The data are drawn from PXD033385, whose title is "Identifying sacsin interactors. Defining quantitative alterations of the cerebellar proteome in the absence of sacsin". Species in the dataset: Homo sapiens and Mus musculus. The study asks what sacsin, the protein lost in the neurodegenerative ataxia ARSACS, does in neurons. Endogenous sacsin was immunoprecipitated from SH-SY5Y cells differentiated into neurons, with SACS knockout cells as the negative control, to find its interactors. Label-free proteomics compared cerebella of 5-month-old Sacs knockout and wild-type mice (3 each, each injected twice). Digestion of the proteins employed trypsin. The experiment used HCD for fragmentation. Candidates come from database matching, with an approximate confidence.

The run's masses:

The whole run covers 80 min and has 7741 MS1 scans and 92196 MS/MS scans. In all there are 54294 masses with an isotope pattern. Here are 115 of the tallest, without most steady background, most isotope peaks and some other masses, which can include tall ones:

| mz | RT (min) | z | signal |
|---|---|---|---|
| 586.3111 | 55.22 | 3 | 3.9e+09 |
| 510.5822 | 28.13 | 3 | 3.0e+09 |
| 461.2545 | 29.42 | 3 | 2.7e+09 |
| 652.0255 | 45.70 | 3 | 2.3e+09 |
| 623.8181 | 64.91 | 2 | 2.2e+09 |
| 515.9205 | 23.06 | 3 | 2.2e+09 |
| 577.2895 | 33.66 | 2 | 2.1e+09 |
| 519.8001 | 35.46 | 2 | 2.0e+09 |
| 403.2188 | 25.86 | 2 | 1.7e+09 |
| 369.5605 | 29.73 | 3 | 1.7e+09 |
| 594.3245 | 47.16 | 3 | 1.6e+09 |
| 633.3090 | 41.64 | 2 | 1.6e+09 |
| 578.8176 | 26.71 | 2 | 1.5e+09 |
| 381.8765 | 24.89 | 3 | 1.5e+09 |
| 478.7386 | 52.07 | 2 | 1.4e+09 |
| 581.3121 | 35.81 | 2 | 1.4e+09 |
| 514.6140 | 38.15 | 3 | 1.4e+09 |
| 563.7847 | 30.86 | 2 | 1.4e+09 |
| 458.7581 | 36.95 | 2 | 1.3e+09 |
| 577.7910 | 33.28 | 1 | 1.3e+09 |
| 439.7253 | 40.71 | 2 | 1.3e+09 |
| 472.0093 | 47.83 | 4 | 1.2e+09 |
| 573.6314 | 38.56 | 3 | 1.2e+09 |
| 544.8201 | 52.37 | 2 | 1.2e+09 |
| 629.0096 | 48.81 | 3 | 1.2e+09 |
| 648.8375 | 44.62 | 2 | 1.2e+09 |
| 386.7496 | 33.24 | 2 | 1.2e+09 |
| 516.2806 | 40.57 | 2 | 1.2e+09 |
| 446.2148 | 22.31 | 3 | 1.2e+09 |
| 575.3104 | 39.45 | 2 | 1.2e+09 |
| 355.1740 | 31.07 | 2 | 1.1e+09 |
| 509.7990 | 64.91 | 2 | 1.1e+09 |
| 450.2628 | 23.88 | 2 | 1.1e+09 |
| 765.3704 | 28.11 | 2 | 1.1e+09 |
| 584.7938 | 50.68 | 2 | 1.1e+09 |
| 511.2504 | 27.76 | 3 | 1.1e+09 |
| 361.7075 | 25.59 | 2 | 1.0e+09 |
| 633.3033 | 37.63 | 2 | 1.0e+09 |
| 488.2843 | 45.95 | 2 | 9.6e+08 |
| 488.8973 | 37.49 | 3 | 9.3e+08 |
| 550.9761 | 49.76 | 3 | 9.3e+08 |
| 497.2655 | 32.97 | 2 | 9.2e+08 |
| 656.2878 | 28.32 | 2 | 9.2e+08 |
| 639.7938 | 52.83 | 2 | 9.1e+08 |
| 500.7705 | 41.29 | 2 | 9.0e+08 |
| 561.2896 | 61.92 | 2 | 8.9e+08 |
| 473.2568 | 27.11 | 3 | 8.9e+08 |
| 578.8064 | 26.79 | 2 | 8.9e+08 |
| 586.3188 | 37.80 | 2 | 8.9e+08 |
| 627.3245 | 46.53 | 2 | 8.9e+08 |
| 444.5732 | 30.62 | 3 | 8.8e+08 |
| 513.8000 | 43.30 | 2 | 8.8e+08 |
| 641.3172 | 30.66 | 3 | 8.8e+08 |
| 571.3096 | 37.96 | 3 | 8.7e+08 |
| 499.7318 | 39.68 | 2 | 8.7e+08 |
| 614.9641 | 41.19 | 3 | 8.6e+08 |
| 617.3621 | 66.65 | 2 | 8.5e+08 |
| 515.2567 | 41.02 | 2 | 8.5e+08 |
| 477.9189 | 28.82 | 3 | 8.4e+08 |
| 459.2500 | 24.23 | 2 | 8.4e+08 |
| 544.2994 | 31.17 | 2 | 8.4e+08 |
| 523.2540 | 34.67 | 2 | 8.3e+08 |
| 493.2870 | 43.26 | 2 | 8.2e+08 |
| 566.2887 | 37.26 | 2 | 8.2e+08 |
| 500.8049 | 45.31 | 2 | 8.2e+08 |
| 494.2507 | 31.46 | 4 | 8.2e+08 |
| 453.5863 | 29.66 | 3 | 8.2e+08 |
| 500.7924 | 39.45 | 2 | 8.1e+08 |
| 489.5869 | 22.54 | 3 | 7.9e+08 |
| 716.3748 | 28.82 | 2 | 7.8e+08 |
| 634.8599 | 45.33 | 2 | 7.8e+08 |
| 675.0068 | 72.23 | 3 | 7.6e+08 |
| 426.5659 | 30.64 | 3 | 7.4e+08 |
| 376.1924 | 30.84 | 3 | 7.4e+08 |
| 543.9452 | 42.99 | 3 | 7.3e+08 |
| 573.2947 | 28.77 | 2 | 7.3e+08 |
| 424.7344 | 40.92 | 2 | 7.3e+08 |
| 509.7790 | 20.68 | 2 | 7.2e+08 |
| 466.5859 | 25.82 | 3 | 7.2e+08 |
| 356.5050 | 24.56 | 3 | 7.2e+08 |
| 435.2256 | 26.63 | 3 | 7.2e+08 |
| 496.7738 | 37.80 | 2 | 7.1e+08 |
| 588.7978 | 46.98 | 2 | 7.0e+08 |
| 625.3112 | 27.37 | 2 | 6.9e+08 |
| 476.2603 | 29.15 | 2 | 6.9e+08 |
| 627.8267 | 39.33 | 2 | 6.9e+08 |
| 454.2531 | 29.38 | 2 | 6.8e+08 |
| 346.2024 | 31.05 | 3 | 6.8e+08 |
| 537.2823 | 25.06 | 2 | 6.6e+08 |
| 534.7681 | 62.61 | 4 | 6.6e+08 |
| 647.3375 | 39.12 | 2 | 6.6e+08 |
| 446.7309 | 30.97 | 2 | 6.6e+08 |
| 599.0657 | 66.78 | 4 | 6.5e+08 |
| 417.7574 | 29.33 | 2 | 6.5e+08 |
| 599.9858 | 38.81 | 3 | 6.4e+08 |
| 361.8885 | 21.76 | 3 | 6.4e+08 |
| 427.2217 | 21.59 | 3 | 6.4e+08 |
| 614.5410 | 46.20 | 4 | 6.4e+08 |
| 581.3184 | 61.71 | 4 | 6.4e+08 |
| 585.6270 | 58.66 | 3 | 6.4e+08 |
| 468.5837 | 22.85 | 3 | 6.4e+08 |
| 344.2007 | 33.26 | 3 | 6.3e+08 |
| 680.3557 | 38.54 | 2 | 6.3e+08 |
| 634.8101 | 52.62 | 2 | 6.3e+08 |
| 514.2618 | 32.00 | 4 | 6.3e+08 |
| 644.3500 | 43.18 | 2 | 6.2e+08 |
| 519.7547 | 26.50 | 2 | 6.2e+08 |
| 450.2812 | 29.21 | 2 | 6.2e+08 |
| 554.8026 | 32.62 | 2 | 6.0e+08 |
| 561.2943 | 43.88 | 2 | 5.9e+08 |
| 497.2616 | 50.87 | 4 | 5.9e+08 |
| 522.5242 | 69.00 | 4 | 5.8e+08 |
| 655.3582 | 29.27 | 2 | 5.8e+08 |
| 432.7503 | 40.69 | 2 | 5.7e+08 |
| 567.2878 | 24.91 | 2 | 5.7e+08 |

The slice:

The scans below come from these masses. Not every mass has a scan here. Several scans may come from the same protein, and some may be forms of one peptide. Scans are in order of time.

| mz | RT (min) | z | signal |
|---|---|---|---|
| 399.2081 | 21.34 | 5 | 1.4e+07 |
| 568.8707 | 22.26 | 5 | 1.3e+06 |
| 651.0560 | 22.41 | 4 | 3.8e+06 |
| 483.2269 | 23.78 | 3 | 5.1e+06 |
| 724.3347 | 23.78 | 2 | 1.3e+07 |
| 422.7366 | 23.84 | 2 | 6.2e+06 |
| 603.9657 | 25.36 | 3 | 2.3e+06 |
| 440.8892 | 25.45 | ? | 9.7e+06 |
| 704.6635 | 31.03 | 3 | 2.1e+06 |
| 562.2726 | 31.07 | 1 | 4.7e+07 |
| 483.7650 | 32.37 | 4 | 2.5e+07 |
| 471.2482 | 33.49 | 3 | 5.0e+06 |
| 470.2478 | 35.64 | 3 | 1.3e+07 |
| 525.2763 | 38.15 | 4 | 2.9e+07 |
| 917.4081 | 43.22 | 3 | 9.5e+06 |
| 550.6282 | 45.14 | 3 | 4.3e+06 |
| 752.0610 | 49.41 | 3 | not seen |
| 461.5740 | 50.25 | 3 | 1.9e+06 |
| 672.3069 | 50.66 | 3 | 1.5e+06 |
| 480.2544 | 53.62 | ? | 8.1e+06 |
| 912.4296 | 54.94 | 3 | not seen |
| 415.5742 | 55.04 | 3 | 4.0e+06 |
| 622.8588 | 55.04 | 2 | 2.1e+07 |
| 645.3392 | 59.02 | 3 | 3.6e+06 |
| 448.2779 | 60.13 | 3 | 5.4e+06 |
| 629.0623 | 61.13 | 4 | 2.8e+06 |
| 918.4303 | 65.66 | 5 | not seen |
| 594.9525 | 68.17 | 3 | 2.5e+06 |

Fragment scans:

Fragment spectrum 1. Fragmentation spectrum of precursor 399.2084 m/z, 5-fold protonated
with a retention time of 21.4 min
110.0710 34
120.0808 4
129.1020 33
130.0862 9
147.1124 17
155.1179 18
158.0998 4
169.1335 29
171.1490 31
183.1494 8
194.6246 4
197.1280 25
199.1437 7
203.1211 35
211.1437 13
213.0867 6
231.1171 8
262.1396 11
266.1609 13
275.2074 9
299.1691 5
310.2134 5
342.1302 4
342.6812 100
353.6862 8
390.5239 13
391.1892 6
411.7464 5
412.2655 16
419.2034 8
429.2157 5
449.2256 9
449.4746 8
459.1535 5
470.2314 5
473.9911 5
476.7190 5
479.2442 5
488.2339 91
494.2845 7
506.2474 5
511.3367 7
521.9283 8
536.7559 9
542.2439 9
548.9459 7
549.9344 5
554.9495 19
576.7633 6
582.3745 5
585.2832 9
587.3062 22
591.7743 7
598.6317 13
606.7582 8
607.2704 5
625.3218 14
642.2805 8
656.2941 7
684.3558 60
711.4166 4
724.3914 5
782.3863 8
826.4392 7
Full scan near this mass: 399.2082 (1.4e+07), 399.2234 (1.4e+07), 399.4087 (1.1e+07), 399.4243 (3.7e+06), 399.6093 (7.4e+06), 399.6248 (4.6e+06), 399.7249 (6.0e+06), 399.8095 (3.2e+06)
Explained peaks: 110.0710 = immonium H, 129.1020 = y1-H2O, 130.0862 = y1-NH3, 147.1124 = y1, 171.1490 = a2, 199.1437 = b2, 275.2074 = y2, 390.5239 = y10+++, 412.2655 = y3, 459.1535 = int(PDMD), 479.2442 = y8++, 494.2845 = int(VTRH), 506.2474 = int(RHPD), 511.3367 = y4, 521.9283 = y13+++, 536.7559 = y9++, 554.9495 = y14+++, 582.3745 = y5, 585.2832 = y10++, 598.6317 = y15+++, 711.4166 = y6, 782.3863 = y13++, 826.4392 = y7
Putative peptide: VVMVTRHPDMDEAVHKK - 99%
Likely also present: IPVPEDK (2+, m/z 399.22): 211.1437 = b2, 262.1396 = y2, 310.2134 = b3, 488.2339 = y4, 587.3062 = y5, 684.3558 = y6

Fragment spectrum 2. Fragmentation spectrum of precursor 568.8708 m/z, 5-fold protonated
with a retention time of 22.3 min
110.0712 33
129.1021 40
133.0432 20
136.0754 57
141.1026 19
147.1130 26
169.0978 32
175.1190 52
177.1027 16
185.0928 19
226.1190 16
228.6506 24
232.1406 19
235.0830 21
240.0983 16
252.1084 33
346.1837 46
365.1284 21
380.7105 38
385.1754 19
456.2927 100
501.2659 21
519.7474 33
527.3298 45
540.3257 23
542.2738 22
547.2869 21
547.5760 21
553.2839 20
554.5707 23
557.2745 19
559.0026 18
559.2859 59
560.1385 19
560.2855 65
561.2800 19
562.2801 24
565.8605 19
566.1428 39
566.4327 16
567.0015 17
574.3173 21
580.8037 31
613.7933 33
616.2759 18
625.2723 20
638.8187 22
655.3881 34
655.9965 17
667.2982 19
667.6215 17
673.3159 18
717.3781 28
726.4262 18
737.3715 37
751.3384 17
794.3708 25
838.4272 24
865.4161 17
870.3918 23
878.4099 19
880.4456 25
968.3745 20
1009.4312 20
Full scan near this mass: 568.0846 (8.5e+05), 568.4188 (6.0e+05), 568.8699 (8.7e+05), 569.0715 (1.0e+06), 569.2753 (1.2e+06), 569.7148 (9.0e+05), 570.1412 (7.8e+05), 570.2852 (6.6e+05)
Explained peaks: 110.0712 = immonium H, 175.1190 = y1, 226.1190 = int(GAP), 228.6506 = y4++, 456.2927 = y4, 527.3298 = y5, 547.2869 = y12-H2O++, 625.2723 = b22+++, 655.3881 = y6, 726.4262 = y7, 751.3384 = b10-H2O, 1009.4312 = b24++
Putative peptide: GGGPSPTSGAPSPSHHSSSGGSSGPAQAPALR - 60%

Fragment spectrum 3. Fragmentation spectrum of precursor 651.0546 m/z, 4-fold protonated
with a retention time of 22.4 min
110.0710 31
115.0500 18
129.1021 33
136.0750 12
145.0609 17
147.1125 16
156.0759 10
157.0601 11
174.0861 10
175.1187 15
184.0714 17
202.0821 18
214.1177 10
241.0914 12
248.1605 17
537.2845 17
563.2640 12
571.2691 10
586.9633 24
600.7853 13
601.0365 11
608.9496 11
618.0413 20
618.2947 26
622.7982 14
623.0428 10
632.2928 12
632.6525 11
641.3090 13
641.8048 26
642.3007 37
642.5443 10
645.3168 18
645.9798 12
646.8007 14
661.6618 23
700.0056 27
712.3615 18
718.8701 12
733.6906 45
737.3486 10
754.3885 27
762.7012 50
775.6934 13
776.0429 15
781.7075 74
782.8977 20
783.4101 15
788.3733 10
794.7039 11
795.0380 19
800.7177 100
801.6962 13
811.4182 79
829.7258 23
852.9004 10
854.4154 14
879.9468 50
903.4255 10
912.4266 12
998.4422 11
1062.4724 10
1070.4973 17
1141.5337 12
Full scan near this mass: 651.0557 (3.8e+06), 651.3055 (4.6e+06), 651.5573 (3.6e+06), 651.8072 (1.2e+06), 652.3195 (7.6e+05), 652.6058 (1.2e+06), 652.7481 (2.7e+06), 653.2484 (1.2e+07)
Explained peaks: 110.0710 = immonium H, 115.0500 = b2, 136.0750 = immonium Y, 145.0609 = int(GS), 174.0861 = a3, 175.1187 = y1, 184.0714 = b3-H2O, 202.0821 = b3, 241.0914 = b4-H2O, 537.2845 = y9++, 586.9633 = y16+++, 600.7853 = y23++++, 601.0365 = y23++++ iso1, 632.6525 = y17+++, 646.8007 = prec-NH3++++, 661.6618 = y18+++, 700.0056 = y19+++, 718.8701 = y12++, 733.6906 = y20+++, 754.3885 = y13++, 762.7012 = y21+++, 781.7075 = y22+++, 782.8977 = y14++, 800.7177 = y23+++, 811.4182 = y15++, 829.7258 = y24+++, 879.9468 = y16++
Putative peptide: GGSGGSTDSHHGGASYIPERTSSLQR - 99%

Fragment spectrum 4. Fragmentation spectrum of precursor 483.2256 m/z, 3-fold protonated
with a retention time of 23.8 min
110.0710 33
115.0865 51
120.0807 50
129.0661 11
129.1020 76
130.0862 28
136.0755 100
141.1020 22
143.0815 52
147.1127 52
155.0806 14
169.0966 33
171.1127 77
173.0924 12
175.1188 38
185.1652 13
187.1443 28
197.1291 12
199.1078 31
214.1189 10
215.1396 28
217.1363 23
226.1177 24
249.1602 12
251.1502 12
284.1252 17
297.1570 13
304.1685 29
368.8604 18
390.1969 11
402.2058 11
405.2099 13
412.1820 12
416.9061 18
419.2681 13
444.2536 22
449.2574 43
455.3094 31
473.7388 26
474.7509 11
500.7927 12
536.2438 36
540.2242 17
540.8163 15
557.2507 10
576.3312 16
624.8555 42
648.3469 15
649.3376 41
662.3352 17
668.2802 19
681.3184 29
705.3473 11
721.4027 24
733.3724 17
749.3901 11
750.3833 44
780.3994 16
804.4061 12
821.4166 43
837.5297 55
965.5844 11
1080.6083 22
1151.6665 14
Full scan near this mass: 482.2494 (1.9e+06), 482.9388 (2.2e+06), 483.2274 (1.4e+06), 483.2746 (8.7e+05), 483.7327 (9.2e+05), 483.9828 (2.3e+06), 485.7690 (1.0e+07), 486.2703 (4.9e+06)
Explained peaks: 110.0710 = immonium H, 129.1020 = y1-H2O, 130.0862 = y1-NH3, 136.0755 = immonium Y, 147.1127 = y1, 251.1502 = b2, 390.1969 = y3, 668.2802 = b6, 681.3184 = y5
Putative peptide: HIDC[+57.0215]AAVYQNEK - 90%
Likely also present: AAATLMTER (2+, m/z 482.25): 143.0815 = b2, 175.1188 = y1, 214.1189 = b3, 405.2099 = y3, 649.3376 = y5, 750.3833 = y6, 821.4166 = y7

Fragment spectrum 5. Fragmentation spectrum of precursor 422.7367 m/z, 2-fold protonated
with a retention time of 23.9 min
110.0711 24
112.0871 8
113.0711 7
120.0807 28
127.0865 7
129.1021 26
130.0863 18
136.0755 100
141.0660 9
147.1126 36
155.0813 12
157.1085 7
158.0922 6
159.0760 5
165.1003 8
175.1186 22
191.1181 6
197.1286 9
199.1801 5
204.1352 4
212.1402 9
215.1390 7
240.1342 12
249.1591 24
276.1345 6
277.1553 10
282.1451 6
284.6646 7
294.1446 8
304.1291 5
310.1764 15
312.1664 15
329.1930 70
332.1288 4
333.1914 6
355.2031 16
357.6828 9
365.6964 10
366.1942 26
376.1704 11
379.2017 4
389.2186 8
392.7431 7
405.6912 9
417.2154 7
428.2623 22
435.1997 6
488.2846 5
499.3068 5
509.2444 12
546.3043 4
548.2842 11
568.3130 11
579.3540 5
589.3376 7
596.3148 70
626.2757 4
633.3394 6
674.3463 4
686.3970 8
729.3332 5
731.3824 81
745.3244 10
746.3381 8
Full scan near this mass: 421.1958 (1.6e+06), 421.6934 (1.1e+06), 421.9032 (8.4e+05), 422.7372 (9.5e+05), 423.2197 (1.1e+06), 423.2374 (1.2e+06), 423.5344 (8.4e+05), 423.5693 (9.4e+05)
Explained peaks: 112.0871 = immonium R-NH3, 113.0711 = int(S[-18.0106]A-CO), 127.0865 = int(PG-CO), 136.0755 = immonium Y, 141.0660 = int(S[-18.0106]A), 155.0813 = int(PG), 157.1085 = y1-H2O, 158.0922 = y1-NH3, 175.1186 = y1, 197.1286 = int(VP), 240.1342 = int(S[-18.0106]AV), 249.1591 = a2, 277.1553 = b2, 284.6646 = y6++, 304.1291 = int(YS[-18.0106]A), 312.1664 = y3-NH3, 329.1930 = y3, 357.6828 = y7-NH3++, 366.1942 = y7++, 389.2186 = a4, 417.2154 = b4, 428.2623 = y4, 499.3068 = y5, 568.3130 = y6, 731.3824 = y7
Putative peptide: LYS[-18.0106]AVPGR - 90%

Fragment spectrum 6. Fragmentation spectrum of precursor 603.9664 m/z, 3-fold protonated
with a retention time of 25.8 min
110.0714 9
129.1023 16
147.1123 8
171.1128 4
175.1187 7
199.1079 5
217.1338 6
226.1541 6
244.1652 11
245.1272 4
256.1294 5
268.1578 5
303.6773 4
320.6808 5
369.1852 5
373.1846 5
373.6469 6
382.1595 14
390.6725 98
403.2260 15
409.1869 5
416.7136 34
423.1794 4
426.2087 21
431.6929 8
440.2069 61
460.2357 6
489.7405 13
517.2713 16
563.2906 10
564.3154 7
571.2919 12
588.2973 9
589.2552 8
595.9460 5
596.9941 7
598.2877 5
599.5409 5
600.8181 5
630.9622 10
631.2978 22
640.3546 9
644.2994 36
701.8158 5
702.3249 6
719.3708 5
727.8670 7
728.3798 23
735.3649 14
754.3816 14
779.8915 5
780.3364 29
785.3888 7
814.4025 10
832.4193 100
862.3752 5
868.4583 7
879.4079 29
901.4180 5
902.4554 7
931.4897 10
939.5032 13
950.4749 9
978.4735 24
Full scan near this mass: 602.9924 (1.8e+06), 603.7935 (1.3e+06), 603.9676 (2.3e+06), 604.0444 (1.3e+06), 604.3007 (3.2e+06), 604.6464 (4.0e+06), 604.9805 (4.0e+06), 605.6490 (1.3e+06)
Explained peaks: 110.0714 = immonium H, 129.1023 = y1-H2O, 147.1123 = y1, 217.1338 = int(PF-CO), 226.1541 = y2-H2O, 244.1652 = y2, 245.1272 = int(PF), 373.1846 = int(PFQ), 382.1595 = b6-NH3++, 390.6725 = b6++, 416.7136 = y7++, 431.6929 = b7-NH3++, 440.2069 = b7++, 460.2357 = y4, 489.7405 = b8++, 588.2973 = y5, 598.2877 = prec-NH3+++, 735.3649 = y6, 779.8915 = y13++, 780.3364 = b6, 814.4025 = y7-H2O, 832.4193 = y7, 862.3752 = b7-NH3, 879.4079 = b7, 931.4897 = y8, 950.4749 = a8, 978.4735 = b8
Putative peptide: NHREQDVVPFQESPK - 99%

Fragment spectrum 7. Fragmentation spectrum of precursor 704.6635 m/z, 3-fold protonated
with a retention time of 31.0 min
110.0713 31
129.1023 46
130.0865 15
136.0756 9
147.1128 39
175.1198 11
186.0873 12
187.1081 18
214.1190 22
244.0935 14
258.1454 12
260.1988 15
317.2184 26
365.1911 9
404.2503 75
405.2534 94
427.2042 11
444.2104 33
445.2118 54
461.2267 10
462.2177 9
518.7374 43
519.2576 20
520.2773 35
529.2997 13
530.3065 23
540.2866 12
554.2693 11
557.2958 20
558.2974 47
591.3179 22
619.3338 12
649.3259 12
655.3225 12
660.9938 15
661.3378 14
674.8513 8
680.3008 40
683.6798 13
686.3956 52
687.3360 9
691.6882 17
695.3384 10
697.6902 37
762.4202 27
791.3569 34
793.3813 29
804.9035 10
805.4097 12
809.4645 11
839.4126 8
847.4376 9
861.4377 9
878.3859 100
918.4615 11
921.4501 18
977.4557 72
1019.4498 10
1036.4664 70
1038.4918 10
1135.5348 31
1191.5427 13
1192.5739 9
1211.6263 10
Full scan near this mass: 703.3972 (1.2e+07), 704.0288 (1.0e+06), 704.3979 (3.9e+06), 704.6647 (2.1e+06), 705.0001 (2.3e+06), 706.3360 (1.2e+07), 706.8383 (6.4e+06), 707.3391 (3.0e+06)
Explained peaks: 110.0713 = immonium H, 129.1023 = y1-H2O, 130.0865 = y1-NH3, 147.1128 = y1, 365.1911 = b3, 444.2104 = y4-H2O, 461.2267 = b8++, 462.2177 = y4, 518.7374 = b9++, 680.3008 = b6, 791.3569 = y7, 793.3813 = b7, 878.3859 = y8, 921.4501 = b8, 977.4557 = y9, 1019.4498 = b9-NH3, 1036.4664 = b9, 1135.5348 = b10, 1191.5427 = y11
Putative peptide: VHQGEELQDVVSSNQEDAK - 99%

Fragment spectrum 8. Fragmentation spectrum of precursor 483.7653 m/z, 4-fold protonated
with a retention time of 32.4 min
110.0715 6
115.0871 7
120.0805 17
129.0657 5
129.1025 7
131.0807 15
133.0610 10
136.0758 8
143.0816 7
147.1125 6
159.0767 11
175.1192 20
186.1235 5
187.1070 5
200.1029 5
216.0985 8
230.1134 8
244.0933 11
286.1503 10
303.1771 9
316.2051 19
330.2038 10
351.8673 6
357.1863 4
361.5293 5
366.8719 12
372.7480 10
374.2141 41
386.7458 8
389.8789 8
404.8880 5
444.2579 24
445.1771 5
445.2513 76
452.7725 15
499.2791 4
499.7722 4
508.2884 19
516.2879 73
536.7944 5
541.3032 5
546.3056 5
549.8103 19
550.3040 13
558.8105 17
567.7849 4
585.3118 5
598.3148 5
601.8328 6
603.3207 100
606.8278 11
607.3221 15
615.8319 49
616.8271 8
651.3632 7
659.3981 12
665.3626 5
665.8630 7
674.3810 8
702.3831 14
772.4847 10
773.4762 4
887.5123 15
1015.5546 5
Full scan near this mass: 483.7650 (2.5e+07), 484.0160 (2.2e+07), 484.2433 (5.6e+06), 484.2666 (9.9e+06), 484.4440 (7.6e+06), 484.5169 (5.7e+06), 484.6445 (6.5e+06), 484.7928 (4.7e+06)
Explained peaks: 115.0871 = int(AA-CO), 120.0805 = immonium F, 131.0807 = int(SA-CO), 143.0816 = int(AA), 159.0767 = int(SA), 175.1192 = y1, 187.1070 = int(VS), 200.1029 = int(AQ), 216.0985 = int(TN), 230.1134 = int(QT), 244.0933 = int(DQ), 286.1503 = y2-NH3, 303.1771 = y2, 330.2038 = b5++, 357.1863 = y3-NH3, 374.2141 = y3, 386.7458 = b6++, 444.2579 = b7++, 445.2513 = y4, 499.2791 = b8-H2O++, 499.7722 = b8-NH3++, 508.2884 = b8++, 516.2879 = y5, 546.3056 = b4, 549.8103 = b9-H2O++, 550.3040 = b9-NH3++, 558.8105 = b9++, 585.3118 = y6-H2O, 603.3207 = y6, 606.8278 = b10-H2O++, 607.3221 = b10-NH3++, 615.8319 = b10++, 659.3981 = b5, 665.3626 = b11++, 665.8630 = b11++ iso1, 702.3831 = y7, 772.4847 = b6, 887.5123 = b7, 1015.5546 = b8
Putative peptide: KRNFILDQTNVSAAAQR - 99%

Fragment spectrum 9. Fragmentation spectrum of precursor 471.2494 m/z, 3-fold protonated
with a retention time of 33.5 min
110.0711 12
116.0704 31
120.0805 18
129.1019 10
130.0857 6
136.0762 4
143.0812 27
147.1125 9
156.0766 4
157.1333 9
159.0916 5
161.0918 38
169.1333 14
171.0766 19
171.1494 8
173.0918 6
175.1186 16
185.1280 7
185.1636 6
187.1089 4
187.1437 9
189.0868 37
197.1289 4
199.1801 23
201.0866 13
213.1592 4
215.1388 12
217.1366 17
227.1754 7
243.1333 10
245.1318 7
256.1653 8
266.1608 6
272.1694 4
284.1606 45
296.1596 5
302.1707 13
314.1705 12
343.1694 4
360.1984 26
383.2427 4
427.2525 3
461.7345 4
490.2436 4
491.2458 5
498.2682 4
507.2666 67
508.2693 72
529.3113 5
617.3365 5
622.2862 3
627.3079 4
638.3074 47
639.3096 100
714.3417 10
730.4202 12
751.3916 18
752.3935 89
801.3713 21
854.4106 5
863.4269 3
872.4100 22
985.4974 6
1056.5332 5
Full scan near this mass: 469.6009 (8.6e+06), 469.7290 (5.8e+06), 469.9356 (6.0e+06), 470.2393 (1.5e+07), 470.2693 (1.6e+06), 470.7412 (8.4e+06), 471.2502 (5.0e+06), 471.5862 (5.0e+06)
Explained peaks: 110.0711 = immonium H, 129.1019 = y1-H2O, 130.0857 = y1-NH3, 147.1125 = y1, 199.1801 = a2, 227.1754 = b2, 266.1608 = y2-H2O, 383.2427 = y3, 427.2525 = b4, 498.2682 = y4, 627.3079 = y5, 714.3417 = y6, 801.3713 = y7, 854.4106 = y8-H2O, 872.4100 = y8, 985.4974 = y9, 1056.5332 = y10
Putative peptide: ILEALASSEDVHK - 90%

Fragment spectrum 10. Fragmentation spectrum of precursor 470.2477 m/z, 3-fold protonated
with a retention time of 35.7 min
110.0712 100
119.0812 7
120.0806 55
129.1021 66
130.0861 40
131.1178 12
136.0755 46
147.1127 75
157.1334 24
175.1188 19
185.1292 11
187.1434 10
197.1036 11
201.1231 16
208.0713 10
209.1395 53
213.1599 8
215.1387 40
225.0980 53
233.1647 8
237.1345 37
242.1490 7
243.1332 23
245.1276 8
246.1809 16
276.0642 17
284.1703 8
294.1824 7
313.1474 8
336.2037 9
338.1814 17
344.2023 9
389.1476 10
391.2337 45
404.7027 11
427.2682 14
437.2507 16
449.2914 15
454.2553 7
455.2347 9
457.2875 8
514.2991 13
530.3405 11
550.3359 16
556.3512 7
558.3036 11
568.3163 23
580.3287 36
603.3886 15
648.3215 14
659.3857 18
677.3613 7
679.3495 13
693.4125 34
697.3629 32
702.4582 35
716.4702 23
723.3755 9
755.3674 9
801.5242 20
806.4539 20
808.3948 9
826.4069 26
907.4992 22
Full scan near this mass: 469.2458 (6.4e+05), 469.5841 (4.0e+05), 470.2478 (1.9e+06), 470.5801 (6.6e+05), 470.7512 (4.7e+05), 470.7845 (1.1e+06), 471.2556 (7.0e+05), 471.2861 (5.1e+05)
Explained peaks: 120.0806 = immonium F, 129.1021 = y1-H2O, 130.0861 = y1-NH3, 147.1127 = y1, 389.1476 = b3, 454.2553 = y7++, 530.3405 = y4, 568.3163 = y9++, 648.3215 = y10++, 659.3857 = y5, 806.4539 = y6, 907.4992 = y7
Putative peptide: LC[+57.0215]DLTFEQVRK - 98%

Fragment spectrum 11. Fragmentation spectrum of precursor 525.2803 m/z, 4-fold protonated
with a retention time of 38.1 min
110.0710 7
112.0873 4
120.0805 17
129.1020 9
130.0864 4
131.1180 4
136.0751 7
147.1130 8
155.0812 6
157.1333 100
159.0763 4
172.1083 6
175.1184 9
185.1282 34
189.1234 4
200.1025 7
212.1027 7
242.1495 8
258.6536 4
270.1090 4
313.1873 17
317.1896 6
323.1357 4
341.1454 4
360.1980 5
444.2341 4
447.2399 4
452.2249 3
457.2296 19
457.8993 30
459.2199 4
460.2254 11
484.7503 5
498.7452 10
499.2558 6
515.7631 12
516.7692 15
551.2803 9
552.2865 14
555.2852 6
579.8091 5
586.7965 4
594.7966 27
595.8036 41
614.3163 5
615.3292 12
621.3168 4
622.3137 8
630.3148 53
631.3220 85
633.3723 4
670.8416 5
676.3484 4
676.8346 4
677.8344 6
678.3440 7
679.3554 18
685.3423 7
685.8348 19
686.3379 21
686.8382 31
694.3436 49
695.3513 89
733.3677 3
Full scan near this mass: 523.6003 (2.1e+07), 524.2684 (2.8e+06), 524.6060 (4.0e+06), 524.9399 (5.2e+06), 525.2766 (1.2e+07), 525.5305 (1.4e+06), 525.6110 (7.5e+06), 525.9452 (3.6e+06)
Explained peaks: 110.0710 = immonium H, 112.0873 = immonium R-NH3, 120.0805 = immonium F, 129.1020 = y1-H2O, 130.0864 = y1-NH3, 147.1130 = y1, 317.1896 = y5++, 498.7452 = b8++, 555.2852 = b9++, 633.3723 = y5, 676.3484 = b11++, 733.3677 = b12++
Putative peptide: FQC[+57.0215]RLPGHLLENPNFKK - 90%

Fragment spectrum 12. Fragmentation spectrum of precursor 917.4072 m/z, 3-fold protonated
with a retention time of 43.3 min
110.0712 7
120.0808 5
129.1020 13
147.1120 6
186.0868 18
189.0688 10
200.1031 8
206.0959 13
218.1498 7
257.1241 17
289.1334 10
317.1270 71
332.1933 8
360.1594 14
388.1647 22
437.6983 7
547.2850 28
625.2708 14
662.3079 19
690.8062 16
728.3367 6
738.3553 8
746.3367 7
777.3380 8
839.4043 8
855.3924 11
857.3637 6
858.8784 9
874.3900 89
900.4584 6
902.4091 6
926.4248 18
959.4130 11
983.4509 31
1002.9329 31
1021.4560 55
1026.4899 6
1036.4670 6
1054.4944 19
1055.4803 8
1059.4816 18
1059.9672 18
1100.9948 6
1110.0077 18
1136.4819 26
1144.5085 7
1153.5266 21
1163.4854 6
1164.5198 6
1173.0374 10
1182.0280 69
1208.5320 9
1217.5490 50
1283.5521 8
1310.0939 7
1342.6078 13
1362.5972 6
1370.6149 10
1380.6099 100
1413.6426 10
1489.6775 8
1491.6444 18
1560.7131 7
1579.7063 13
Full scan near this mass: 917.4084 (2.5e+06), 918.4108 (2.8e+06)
Explained peaks: 110.0712 = immonium H, 120.0808 = immonium F, 129.1020 = y1-H2O, 147.1120 = y1, 186.0868 = int(GQ), 189.0688 = b2, 200.1031 = int(QA), 218.1498 = y2, 257.1241 = int(GQA), 289.1334 = a3, 317.1270 = b3, 332.1933 = y3, 388.1647 = b4, 437.6983 = y8++, 547.2850 = y5, 662.3079 = y6, 690.8062 = y12++, 728.3367 = b8-H2O, 777.3380 = y7, 857.3637 = y8-NH3, 858.8784 = y15++, 874.3900 = y8, 902.4091 = y16++, 959.4130 = y17++, 1002.9329 = y18++, 1021.4560 = y9, 1059.4816 = y19++, 1100.9948 = y20-H2O++, 1110.0077 = y20++, 1136.4819 = y10, 1144.5085 = y21-H2O++, 1153.5266 = y21++, 1173.0374 = y22-H2O++, 1182.0280 = y22++, 1208.5320 = y23-H2O++, 1217.5490 = y23++, 1283.5521 = y11, 1310.0939 = y25++, 1342.6078 = a14, 1362.5972 = y12-H2O, 1370.6149 = b14, 1380.6099 = y12, 1491.6444 = y13-NH3, 1579.7063 = y14
Putative peptide: MGQAGSTISNSHAQPFDFPDDSQNAK - 99%

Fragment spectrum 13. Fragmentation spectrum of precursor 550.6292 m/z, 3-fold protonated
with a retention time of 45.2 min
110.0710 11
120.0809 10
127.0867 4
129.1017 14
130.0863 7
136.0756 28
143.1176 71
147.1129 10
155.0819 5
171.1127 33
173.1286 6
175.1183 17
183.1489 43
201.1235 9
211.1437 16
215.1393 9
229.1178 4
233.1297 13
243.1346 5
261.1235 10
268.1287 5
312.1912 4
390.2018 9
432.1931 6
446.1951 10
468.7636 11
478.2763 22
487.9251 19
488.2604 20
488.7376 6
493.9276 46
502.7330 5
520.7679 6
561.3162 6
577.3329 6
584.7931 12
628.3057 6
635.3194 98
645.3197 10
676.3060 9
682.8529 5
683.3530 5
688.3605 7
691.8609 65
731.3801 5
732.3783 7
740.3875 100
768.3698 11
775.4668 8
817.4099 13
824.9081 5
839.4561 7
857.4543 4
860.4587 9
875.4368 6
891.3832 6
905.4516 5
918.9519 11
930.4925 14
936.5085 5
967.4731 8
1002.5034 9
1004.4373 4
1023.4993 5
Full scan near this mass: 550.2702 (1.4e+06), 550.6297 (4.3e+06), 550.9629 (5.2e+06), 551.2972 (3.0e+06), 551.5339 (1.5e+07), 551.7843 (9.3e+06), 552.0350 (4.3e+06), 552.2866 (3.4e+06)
Explained peaks: 120.0809 = immonium F, 136.0756 = immonium Y, 143.1176 = a2, 171.1127 = b2, 175.1183 = y1, 183.1489 = int(PL-CO), 211.1437 = int(PL), 215.1393 = int(LT), 312.1912 = int(PLT), 478.2763 = y4, 493.9276 = y12+++, 520.7679 = y8++, 584.7931 = y9++, 635.3194 = y10++, 682.8529 = y11-H2O++, 683.3530 = y11-NH3++, 691.8609 = y11++, 732.3783 = y6-NH3, 740.3875 = y12++, 1023.4993 = y8-NH3
Putative peptide: AVPLTQYQRDFGVR - 99%

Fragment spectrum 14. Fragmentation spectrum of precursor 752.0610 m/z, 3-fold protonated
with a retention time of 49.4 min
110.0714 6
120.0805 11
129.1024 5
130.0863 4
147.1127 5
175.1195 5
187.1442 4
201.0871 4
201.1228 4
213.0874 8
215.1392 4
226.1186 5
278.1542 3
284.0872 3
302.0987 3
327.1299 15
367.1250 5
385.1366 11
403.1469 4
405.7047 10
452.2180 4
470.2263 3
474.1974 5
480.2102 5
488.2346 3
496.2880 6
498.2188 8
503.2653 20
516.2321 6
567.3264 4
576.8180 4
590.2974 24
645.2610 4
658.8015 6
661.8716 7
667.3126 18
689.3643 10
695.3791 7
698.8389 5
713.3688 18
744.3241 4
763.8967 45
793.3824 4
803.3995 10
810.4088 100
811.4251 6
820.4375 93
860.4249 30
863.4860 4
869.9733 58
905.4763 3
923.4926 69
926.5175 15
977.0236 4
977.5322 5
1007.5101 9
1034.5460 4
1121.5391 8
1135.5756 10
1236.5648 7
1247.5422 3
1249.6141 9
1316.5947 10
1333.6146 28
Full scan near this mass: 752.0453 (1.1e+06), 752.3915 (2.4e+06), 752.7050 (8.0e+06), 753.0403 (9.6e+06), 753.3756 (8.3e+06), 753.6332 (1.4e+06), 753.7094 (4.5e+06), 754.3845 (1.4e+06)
Explained peaks: 175.1195 = y1, 284.0872 = b3-H2O, 302.0987 = b3, 385.1366 = b4-H2O, 403.1469 = b4, 488.2346 = a5, 498.2188 = b5-H2O, 516.2321 = b5, 576.8180 = y10++, 661.8716 = y12++, 713.3688 = y13++, 763.8967 = y14++, 811.4251 = b8-H2O, 820.4375 = y15++, 863.4860 = y7-NH3, 869.9733 = y16++, 926.5175 = y17++, 977.5322 = y8-NH3, 1034.5460 = y19++
Putative peptide: EGDTLVLTCAVTGNPRPNQIR - 99%

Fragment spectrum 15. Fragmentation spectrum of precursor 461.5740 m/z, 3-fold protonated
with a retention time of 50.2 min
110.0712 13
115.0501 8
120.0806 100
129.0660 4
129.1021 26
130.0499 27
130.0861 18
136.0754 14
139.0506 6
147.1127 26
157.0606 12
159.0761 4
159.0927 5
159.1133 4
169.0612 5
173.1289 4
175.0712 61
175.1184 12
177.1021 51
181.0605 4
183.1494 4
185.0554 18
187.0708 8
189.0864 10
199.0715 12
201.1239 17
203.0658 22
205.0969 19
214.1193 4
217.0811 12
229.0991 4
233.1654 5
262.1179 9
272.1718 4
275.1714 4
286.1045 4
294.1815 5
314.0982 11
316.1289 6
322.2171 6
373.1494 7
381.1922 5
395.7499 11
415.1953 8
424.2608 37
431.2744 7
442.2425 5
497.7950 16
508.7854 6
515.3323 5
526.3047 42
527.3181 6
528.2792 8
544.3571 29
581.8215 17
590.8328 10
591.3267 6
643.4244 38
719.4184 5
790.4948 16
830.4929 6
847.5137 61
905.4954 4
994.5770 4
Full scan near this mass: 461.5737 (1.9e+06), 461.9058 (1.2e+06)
Explained peaks: 120.0806 = immonium F, 129.0660 = int(GA), 129.1021 = y1-H2O, 130.0861 = y1-NH3, 147.1127 = y1, 159.0761 = int(EG-CO), 169.0612 = int(EG-H2O), 175.0712 = a2, 177.1021 = int(GF-CO), 185.0554 = b2-H2O, 187.0708 = int(EG), 189.0864 = int(SE-CO), 199.0715 = int(SE-H2O), 201.1239 = y2-NH3, 203.0658 = b2, 205.0969 = int(GF), 217.0811 = int(SE), 262.1179 = int(GFG), 275.1714 = y3, 314.0982 = b3-H2O, 322.2171 = y6++, 395.7499 = y7++, 424.2608 = y8++, 431.2744 = y4, 497.7950 = y9++, 526.3047 = y10++, 544.3571 = y5, 581.8215 = y11-H2O++, 590.8328 = y11++, 643.4244 = y6, 790.4948 = y7, 830.4929 = y8-NH3, 847.5137 = y8, 994.5770 = y9
Putative peptide: DSEGFGFVLRGAK - 99%

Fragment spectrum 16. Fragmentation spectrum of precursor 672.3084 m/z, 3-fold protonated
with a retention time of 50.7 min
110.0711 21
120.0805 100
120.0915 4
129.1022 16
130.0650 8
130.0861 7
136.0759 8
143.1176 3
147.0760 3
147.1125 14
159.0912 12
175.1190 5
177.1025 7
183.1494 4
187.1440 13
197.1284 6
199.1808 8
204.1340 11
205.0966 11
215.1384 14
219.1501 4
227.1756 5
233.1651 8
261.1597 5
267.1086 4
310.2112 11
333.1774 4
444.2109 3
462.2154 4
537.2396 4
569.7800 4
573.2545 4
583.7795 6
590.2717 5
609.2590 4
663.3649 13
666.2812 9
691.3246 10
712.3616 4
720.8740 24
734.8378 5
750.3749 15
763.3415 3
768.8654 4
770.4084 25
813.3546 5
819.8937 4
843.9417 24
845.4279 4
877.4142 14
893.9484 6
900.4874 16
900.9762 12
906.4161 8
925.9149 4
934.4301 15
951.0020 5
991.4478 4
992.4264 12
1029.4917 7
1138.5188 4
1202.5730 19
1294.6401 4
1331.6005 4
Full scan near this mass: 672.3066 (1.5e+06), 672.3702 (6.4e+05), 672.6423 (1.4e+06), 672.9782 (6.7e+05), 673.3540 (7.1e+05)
Explained peaks: 110.0711 = immonium H, 120.0805 = immonium F, 129.1022 = y1-H2O, 130.0861 = y1-NH3, 147.1125 = y1, 159.0912 = immonium W, 177.1025 = a2, 204.1340 = y2, 205.0966 = b2, 267.1086 = int(HE), 333.1774 = y3, 444.2109 = y4-H2O, 462.2154 = y4, 573.2545 = y5-NH3, 590.2717 = y5, 691.3246 = y6, 734.8378 = y12++, 813.3546 = b8, 819.8937 = y14++, 877.4142 = y7, 925.9149 = b17-H2O++, 934.4301 = y17++, 992.4264 = y8, 1138.5188 = b11, 1202.5730 = y10, 1331.6005 = y11
Putative peptide: FGGDGLHEPLDWTQEEGK - 99%

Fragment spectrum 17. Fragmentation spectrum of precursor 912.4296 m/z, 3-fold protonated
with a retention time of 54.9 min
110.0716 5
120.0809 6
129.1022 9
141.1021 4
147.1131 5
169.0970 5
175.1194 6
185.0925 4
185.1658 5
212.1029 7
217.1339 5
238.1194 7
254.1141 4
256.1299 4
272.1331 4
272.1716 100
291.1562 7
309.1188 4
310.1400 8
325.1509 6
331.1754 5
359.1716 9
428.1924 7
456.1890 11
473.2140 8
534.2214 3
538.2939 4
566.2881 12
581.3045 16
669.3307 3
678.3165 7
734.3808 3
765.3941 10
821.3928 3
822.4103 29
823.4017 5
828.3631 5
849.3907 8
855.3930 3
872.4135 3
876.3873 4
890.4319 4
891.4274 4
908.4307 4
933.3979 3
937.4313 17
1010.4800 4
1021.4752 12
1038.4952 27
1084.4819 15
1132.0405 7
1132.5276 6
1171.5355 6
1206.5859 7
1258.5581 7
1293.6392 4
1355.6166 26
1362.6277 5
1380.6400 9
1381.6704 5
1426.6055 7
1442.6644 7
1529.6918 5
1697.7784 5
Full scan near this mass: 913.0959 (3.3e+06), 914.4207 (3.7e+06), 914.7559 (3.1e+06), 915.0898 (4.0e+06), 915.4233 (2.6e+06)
Explained peaks: 120.0809 = immonium F, 141.1021 = int(PA-CO), 169.0970 = int(PA), 175.1194 = y1, 185.0925 = int(SP), 212.1029 = b3, 238.1194 = int(PAS-H2O), 256.1299 = int(PAS), 272.1716 = y2, 291.1562 = y5++, 310.1400 = int(PPD), 331.1754 = a4, 359.1716 = b4, 456.1890 = b5-NH3, 473.2140 = b5, 534.2214 = int(PSSFD), 581.3045 = y5, 678.3165 = y13++, 765.3941 = y7, 822.4103 = y8, 828.3631 = b10, 849.3907 = y17++, 937.4313 = y9, 1021.4752 = b12-NH3, 1038.4952 = b12, 1132.0405 = y24++, 1171.5355 = y11, 1206.5859 = b14, 1258.5581 = y12, 1293.6392 = b15, 1355.6166 = y13, 1362.6277 = b16-H2O, 1380.6400 = b16, 1442.6644 = y14, 1529.6918 = y15, 1697.7784 = y17
Putative peptide: GGPFNPGSGGPLPASSPSSFDGPSPPDPR - 99%

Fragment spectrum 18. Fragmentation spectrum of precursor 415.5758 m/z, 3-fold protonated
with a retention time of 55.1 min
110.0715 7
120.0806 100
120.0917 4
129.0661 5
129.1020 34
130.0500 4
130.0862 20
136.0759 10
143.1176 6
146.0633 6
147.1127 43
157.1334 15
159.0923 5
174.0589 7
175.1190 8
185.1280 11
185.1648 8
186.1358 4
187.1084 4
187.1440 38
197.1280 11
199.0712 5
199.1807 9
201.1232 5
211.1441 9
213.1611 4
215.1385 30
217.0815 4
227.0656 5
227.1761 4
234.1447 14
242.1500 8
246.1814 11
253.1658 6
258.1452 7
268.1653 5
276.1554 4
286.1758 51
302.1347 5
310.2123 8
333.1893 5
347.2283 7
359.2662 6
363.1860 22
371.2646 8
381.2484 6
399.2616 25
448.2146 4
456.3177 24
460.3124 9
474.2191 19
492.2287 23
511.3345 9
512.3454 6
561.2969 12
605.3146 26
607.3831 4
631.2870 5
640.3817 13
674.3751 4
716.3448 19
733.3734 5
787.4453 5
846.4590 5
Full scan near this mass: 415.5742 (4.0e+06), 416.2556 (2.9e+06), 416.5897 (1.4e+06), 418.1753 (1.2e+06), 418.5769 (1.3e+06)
Explained peaks: 129.1020 = y1-H2O, 130.0862 = y1-NH3, 147.1127 = y1, 157.1334 = int(LA-CO), 185.1280 = int(LA), 187.1440 = a2, 197.1280 = b2-H2O, 199.0712 = int(ES-H2O), 199.1807 = int(IL-CO), 215.1385 = b2, 217.0815 = int(ES), 227.1761 = int(IL), 242.1500 = int(LQ), 258.1452 = y2-H2O, 268.1653 = b3-H2O, 276.1554 = y2, 286.1758 = b3, 363.1860 = y3, 371.2646 = a4, 381.2484 = b4-H2O, 399.2616 = b4, 474.2191 = y4-H2O, 492.2287 = y4, 512.3454 = b5, 605.3146 = y5, 716.3448 = y6-NH3, 733.3734 = y6, 846.4590 = y7
Putative peptide: TLAILQIESEK - 99%

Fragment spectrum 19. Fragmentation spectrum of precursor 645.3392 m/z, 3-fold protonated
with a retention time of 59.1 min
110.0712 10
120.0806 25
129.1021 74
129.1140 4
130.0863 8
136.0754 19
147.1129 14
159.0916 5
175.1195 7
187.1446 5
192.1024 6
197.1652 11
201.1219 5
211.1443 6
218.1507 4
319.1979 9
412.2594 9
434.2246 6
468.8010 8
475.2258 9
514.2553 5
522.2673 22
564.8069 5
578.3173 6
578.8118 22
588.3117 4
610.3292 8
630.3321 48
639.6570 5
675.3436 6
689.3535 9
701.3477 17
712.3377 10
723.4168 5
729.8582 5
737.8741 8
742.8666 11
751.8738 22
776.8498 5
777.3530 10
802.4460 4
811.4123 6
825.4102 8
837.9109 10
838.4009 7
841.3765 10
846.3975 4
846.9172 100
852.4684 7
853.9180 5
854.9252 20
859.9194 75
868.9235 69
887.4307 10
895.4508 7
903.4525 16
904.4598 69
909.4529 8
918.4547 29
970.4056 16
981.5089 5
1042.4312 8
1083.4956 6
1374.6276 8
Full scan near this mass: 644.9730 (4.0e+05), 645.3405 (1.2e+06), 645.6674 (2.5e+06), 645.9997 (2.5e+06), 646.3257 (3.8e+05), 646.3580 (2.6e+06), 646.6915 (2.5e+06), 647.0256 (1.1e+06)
Explained peaks: 120.0806 = immonium F, 129.1021 = y1-H2O, 129.1140 = immonium R, 130.0863 = y1-NH3, 147.1129 = y1, 201.1219 = y2-NH3, 218.1507 = y2, 319.1979 = y3, 434.2246 = y4, 610.3292 = int(PRNEL), 639.6570 = prec-NH3+++, 712.3377 = y6, 723.4168 = int(PRNELL), 837.9109 = y14-H2O++, 838.4009 = y14-NH3++, 841.3765 = y7, 846.9172 = y14++, 903.4525 = y15++, 1083.4956 = y9
Putative peptide: KIPRNELLEEFMDTAK - 99%

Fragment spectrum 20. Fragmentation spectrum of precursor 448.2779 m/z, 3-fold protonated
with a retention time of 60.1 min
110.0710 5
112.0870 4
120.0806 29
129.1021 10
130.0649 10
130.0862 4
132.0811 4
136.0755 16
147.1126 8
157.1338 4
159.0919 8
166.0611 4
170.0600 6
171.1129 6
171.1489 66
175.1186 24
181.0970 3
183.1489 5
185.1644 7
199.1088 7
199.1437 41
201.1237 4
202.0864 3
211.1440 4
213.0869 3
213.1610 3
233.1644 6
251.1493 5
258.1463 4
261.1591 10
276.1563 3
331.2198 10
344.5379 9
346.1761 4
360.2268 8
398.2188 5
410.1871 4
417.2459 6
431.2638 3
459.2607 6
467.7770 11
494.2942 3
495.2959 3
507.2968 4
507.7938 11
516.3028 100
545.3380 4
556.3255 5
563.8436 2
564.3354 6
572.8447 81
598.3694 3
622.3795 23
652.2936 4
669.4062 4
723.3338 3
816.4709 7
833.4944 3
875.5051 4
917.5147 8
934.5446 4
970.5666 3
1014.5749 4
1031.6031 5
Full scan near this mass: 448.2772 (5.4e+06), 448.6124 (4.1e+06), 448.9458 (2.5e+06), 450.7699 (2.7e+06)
Explained peaks: 112.0870 = immonium R-NH3, 120.0806 = immonium F, 171.1129 = int(PT-CO), 171.1489 = a2, 175.1186 = y1, 181.0970 = int(PT-H2O), 183.1489 = int(LP-CO), 185.1644 = int(VL-CO), 199.1088 = int(PT), 199.1437 = b2, 211.1440 = int(LP), 213.1610 = int(VL), 233.1644 = int(FI-CO), 261.1591 = int(FI), 331.2198 = y2, 344.5379 = y8+++, 346.1761 = int(PTF), 459.2607 = y7-NH3++, 467.7770 = y7++, 507.2968 = y8-H2O++, 507.7938 = y8-NH3++, 516.3028 = y8++, 563.8436 = y9-H2O++, 564.3354 = y9-NH3++, 572.8447 = y9++, 622.3795 = y10++, 669.4062 = y5-NH3, 816.4709 = y6-NH3, 833.4944 = y6, 917.5147 = y7-NH3, 934.5446 = y7, 1014.5749 = y8-NH3, 1031.6031 = y8
Putative peptide: VVLPTFILERR - 99%

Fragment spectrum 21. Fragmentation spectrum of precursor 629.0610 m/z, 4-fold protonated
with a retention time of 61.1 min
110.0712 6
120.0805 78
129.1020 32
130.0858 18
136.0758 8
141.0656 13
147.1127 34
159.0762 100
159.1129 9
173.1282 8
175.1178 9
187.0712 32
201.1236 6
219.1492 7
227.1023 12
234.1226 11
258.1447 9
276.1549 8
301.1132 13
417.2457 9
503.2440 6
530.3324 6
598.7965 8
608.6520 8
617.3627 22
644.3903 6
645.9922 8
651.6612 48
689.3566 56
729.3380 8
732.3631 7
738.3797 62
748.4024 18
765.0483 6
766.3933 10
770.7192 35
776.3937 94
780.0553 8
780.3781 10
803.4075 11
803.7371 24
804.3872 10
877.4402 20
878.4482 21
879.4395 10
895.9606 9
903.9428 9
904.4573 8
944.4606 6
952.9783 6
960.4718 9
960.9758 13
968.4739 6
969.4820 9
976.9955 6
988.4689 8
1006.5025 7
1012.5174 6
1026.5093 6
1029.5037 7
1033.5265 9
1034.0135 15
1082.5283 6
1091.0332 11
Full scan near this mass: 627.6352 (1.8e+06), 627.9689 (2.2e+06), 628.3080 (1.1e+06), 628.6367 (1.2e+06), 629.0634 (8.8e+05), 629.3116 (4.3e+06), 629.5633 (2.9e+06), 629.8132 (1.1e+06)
Explained peaks: 120.0805 = immonium F, 129.1020 = y1-H2O, 130.0858 = y1-NH3, 136.0758 = immonium Y, 147.1127 = y1, 159.0762 = a2, 187.0712 = b2, 258.1447 = y2-H2O, 276.1549 = y2, 301.1132 = b3, 608.6520 = y14+++, 651.6612 = y15+++, 689.3566 = y16+++, 738.3797 = y17+++, 776.3937 = y18+++, 968.4739 = y15-NH3++, 976.9955 = y15++, 1033.5265 = y16++
Putative peptide: DANFLEEERLLREYPQSFEK - 90%
Likely also present: LSNTSPEFQEMSLLER (3+, m/z 627.64): 175.1178 = y1, 201.1236 = b2, 417.2457 = y3, 503.2440 = b5, 530.3324 = y4, 617.3627 = y5, 729.3380 = b7, 748.4024 = y6, 877.4402 = y7

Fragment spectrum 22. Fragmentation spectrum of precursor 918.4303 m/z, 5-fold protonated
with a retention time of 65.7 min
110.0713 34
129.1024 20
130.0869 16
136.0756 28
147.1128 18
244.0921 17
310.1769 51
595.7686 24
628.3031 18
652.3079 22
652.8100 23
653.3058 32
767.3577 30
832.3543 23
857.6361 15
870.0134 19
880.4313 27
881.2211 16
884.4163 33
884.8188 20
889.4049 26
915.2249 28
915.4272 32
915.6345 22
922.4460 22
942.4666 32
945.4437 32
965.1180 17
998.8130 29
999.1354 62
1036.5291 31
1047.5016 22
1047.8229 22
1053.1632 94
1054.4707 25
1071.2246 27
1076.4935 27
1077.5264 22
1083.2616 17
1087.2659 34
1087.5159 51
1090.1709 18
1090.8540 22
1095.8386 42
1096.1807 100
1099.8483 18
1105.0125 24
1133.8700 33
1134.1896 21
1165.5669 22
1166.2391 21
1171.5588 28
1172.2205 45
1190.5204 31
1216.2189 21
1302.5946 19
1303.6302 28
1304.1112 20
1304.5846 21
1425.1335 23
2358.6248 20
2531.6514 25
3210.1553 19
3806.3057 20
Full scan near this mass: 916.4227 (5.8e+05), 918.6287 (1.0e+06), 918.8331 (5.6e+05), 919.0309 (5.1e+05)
Explained peaks: 110.0713 = immonium H, 129.1024 = y1-H2O, 130.0869 = y1-NH3, 136.0756 = immonium Y, 147.1128 = y1, 244.0921 = b3, 310.1769 = y2, 595.7686 = b11++, 628.3031 = y16+++, 652.3079 = b12++, 652.8100 = b12++ iso1, 653.3058 = y5, 767.3577 = y6, 832.3543 = b8, 880.4313 = y7, 945.4437 = b9, 965.1180 = y24+++, 998.8130 = y25+++, 1036.5291 = y9, 1053.1632 = y26+++, 1076.4935 = b10, 1095.8386 = y27+++, 1096.1807 = b28+++, 1165.5669 = y10, 1171.5588 = y29+++, 1190.5204 = b11, 1303.6302 = b12
Putative peptide: GDAPGRYDIMNLQYTEANRYDYVHVGTWHEGVLNIDDYK - 90%

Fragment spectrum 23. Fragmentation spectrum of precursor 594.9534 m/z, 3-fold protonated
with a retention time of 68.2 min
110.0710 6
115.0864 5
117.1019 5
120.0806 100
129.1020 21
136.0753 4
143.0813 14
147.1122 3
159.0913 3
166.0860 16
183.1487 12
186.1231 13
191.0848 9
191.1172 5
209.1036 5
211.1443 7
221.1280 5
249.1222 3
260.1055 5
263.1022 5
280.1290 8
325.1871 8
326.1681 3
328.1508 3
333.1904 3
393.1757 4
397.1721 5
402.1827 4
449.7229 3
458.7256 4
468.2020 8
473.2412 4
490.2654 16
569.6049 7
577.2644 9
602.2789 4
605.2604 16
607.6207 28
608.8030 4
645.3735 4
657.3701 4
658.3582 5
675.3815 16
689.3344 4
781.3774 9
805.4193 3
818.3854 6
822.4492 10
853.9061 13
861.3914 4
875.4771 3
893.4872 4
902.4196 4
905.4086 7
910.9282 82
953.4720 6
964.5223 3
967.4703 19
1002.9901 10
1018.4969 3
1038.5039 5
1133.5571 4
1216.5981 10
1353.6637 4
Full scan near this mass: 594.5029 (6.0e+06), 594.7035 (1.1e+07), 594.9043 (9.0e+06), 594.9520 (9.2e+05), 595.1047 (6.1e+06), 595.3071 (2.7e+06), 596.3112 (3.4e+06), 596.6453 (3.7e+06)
Explained peaks: 129.1020 = y1-H2O, 147.1122 = y1, 159.0913 = immonium W, 191.0848 = a2, 645.3735 = y5, 818.3854 = b14++, 875.4771 = y7, 1133.5571 = y9
Putative peptide: SMTSELEEMVSPWKK at M+1 - 30%

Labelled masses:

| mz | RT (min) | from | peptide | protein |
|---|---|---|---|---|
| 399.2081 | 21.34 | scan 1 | VVMVTRHPDMDEAVHKK | Shank1 |
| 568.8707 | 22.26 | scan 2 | GGGPSPTSGAPSPSHHSSSGGSSGPAQAPALR (uncertain) | Shank1, if the peptide is right |
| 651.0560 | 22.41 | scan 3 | GGSGGSTDSHHGGASYIPERTSSLQR | Shank1 |
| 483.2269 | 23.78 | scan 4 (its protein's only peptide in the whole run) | HIDC[+57.0215]AAVYQNEK | Akr1c20 (rests on one peptide) |
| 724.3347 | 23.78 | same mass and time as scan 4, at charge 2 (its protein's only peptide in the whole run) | HIDC[+57.0215]AAVYQNEK | Akr1c20 (rests on one peptide) |
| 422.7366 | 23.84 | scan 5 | LYS[-18.0106]AVPGR | Shank1 (or a close relative) |
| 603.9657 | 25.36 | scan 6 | NHREQDVVPFQESPK | Shank1 |
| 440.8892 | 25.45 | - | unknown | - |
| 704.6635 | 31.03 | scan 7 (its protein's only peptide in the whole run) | VHQGEELQDVVSSNQEDAK | Slc26a6 (rests on one peptide) |
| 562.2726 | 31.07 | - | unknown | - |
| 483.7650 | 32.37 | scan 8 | KRNFILDQTNVSAAAQR | Hnrnpu |
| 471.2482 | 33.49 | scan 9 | ILEALASSEDVHK | Lnpep |
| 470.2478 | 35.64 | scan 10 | LC[+57.0215]DLTFEQVRK | Gde1 |
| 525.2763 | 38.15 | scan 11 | FQC[+57.0215]RLPGHLLENPNFKK | Grm1 |
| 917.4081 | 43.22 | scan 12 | MGQAGSTISNSHAQPFDFPDDSQNAK | Gja1 |
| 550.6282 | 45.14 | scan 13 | AVPLTQYQRDFGVR | Map6d1 |
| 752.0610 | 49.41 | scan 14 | EGDTLVLTCAVTGNPRPNQIR | Cadm4 |
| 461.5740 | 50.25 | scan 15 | DSEGFGFVLRGAK | Shank1 |
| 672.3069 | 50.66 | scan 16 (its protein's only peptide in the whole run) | FGGDGLHEPLDWTQEEGK | Pus1 (rests on one peptide) |
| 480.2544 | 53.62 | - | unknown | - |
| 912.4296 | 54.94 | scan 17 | GGPFNPGSGGPLPASSPSSFDGPSPPDPR | Shank1 |
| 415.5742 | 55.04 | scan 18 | TLAILQIESEK | Ndufb5 |
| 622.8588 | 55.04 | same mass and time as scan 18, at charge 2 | TLAILQIESEK | Ndufb5 |
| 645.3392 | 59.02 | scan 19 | KIPRNELLEEFMDTAK | Ptcd3 |
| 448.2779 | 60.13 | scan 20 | VVLPTFILERR | Osbpl9 |
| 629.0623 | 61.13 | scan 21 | DANFLEEERLLREYPQSFEK | Shank1 |
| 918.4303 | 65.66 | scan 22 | GDAPGRYDIMNLQYTEANRYDYVHVGTWHEGVLNIDDYK | Grm1 |
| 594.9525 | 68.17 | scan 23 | SMTSELEEMVSPWKK at M+1 (only a guess) | Shank1, if the peptide is right |

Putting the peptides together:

- Scans 1, 3, 5, 6, 15, 17 and 21: 7 peptides of SH3 and multiple ankyrin repeat domains protein 1 (Shank1, D3YZU1). These scans cover residues 128-147, 401-415, 550-557, 670-682, 753-769, 959-987 and 1902-1927 of its 2167 residues. 1 of the peptides could also come from a close relative. Scans 2 and 23 may belong here too.
- Scans 11 and 22: 2 peptides of Metabotropic glutamate receptor 1 (Grm1, P97772). These scans cover residues 376-392 and 473-511 of its 1199 residues.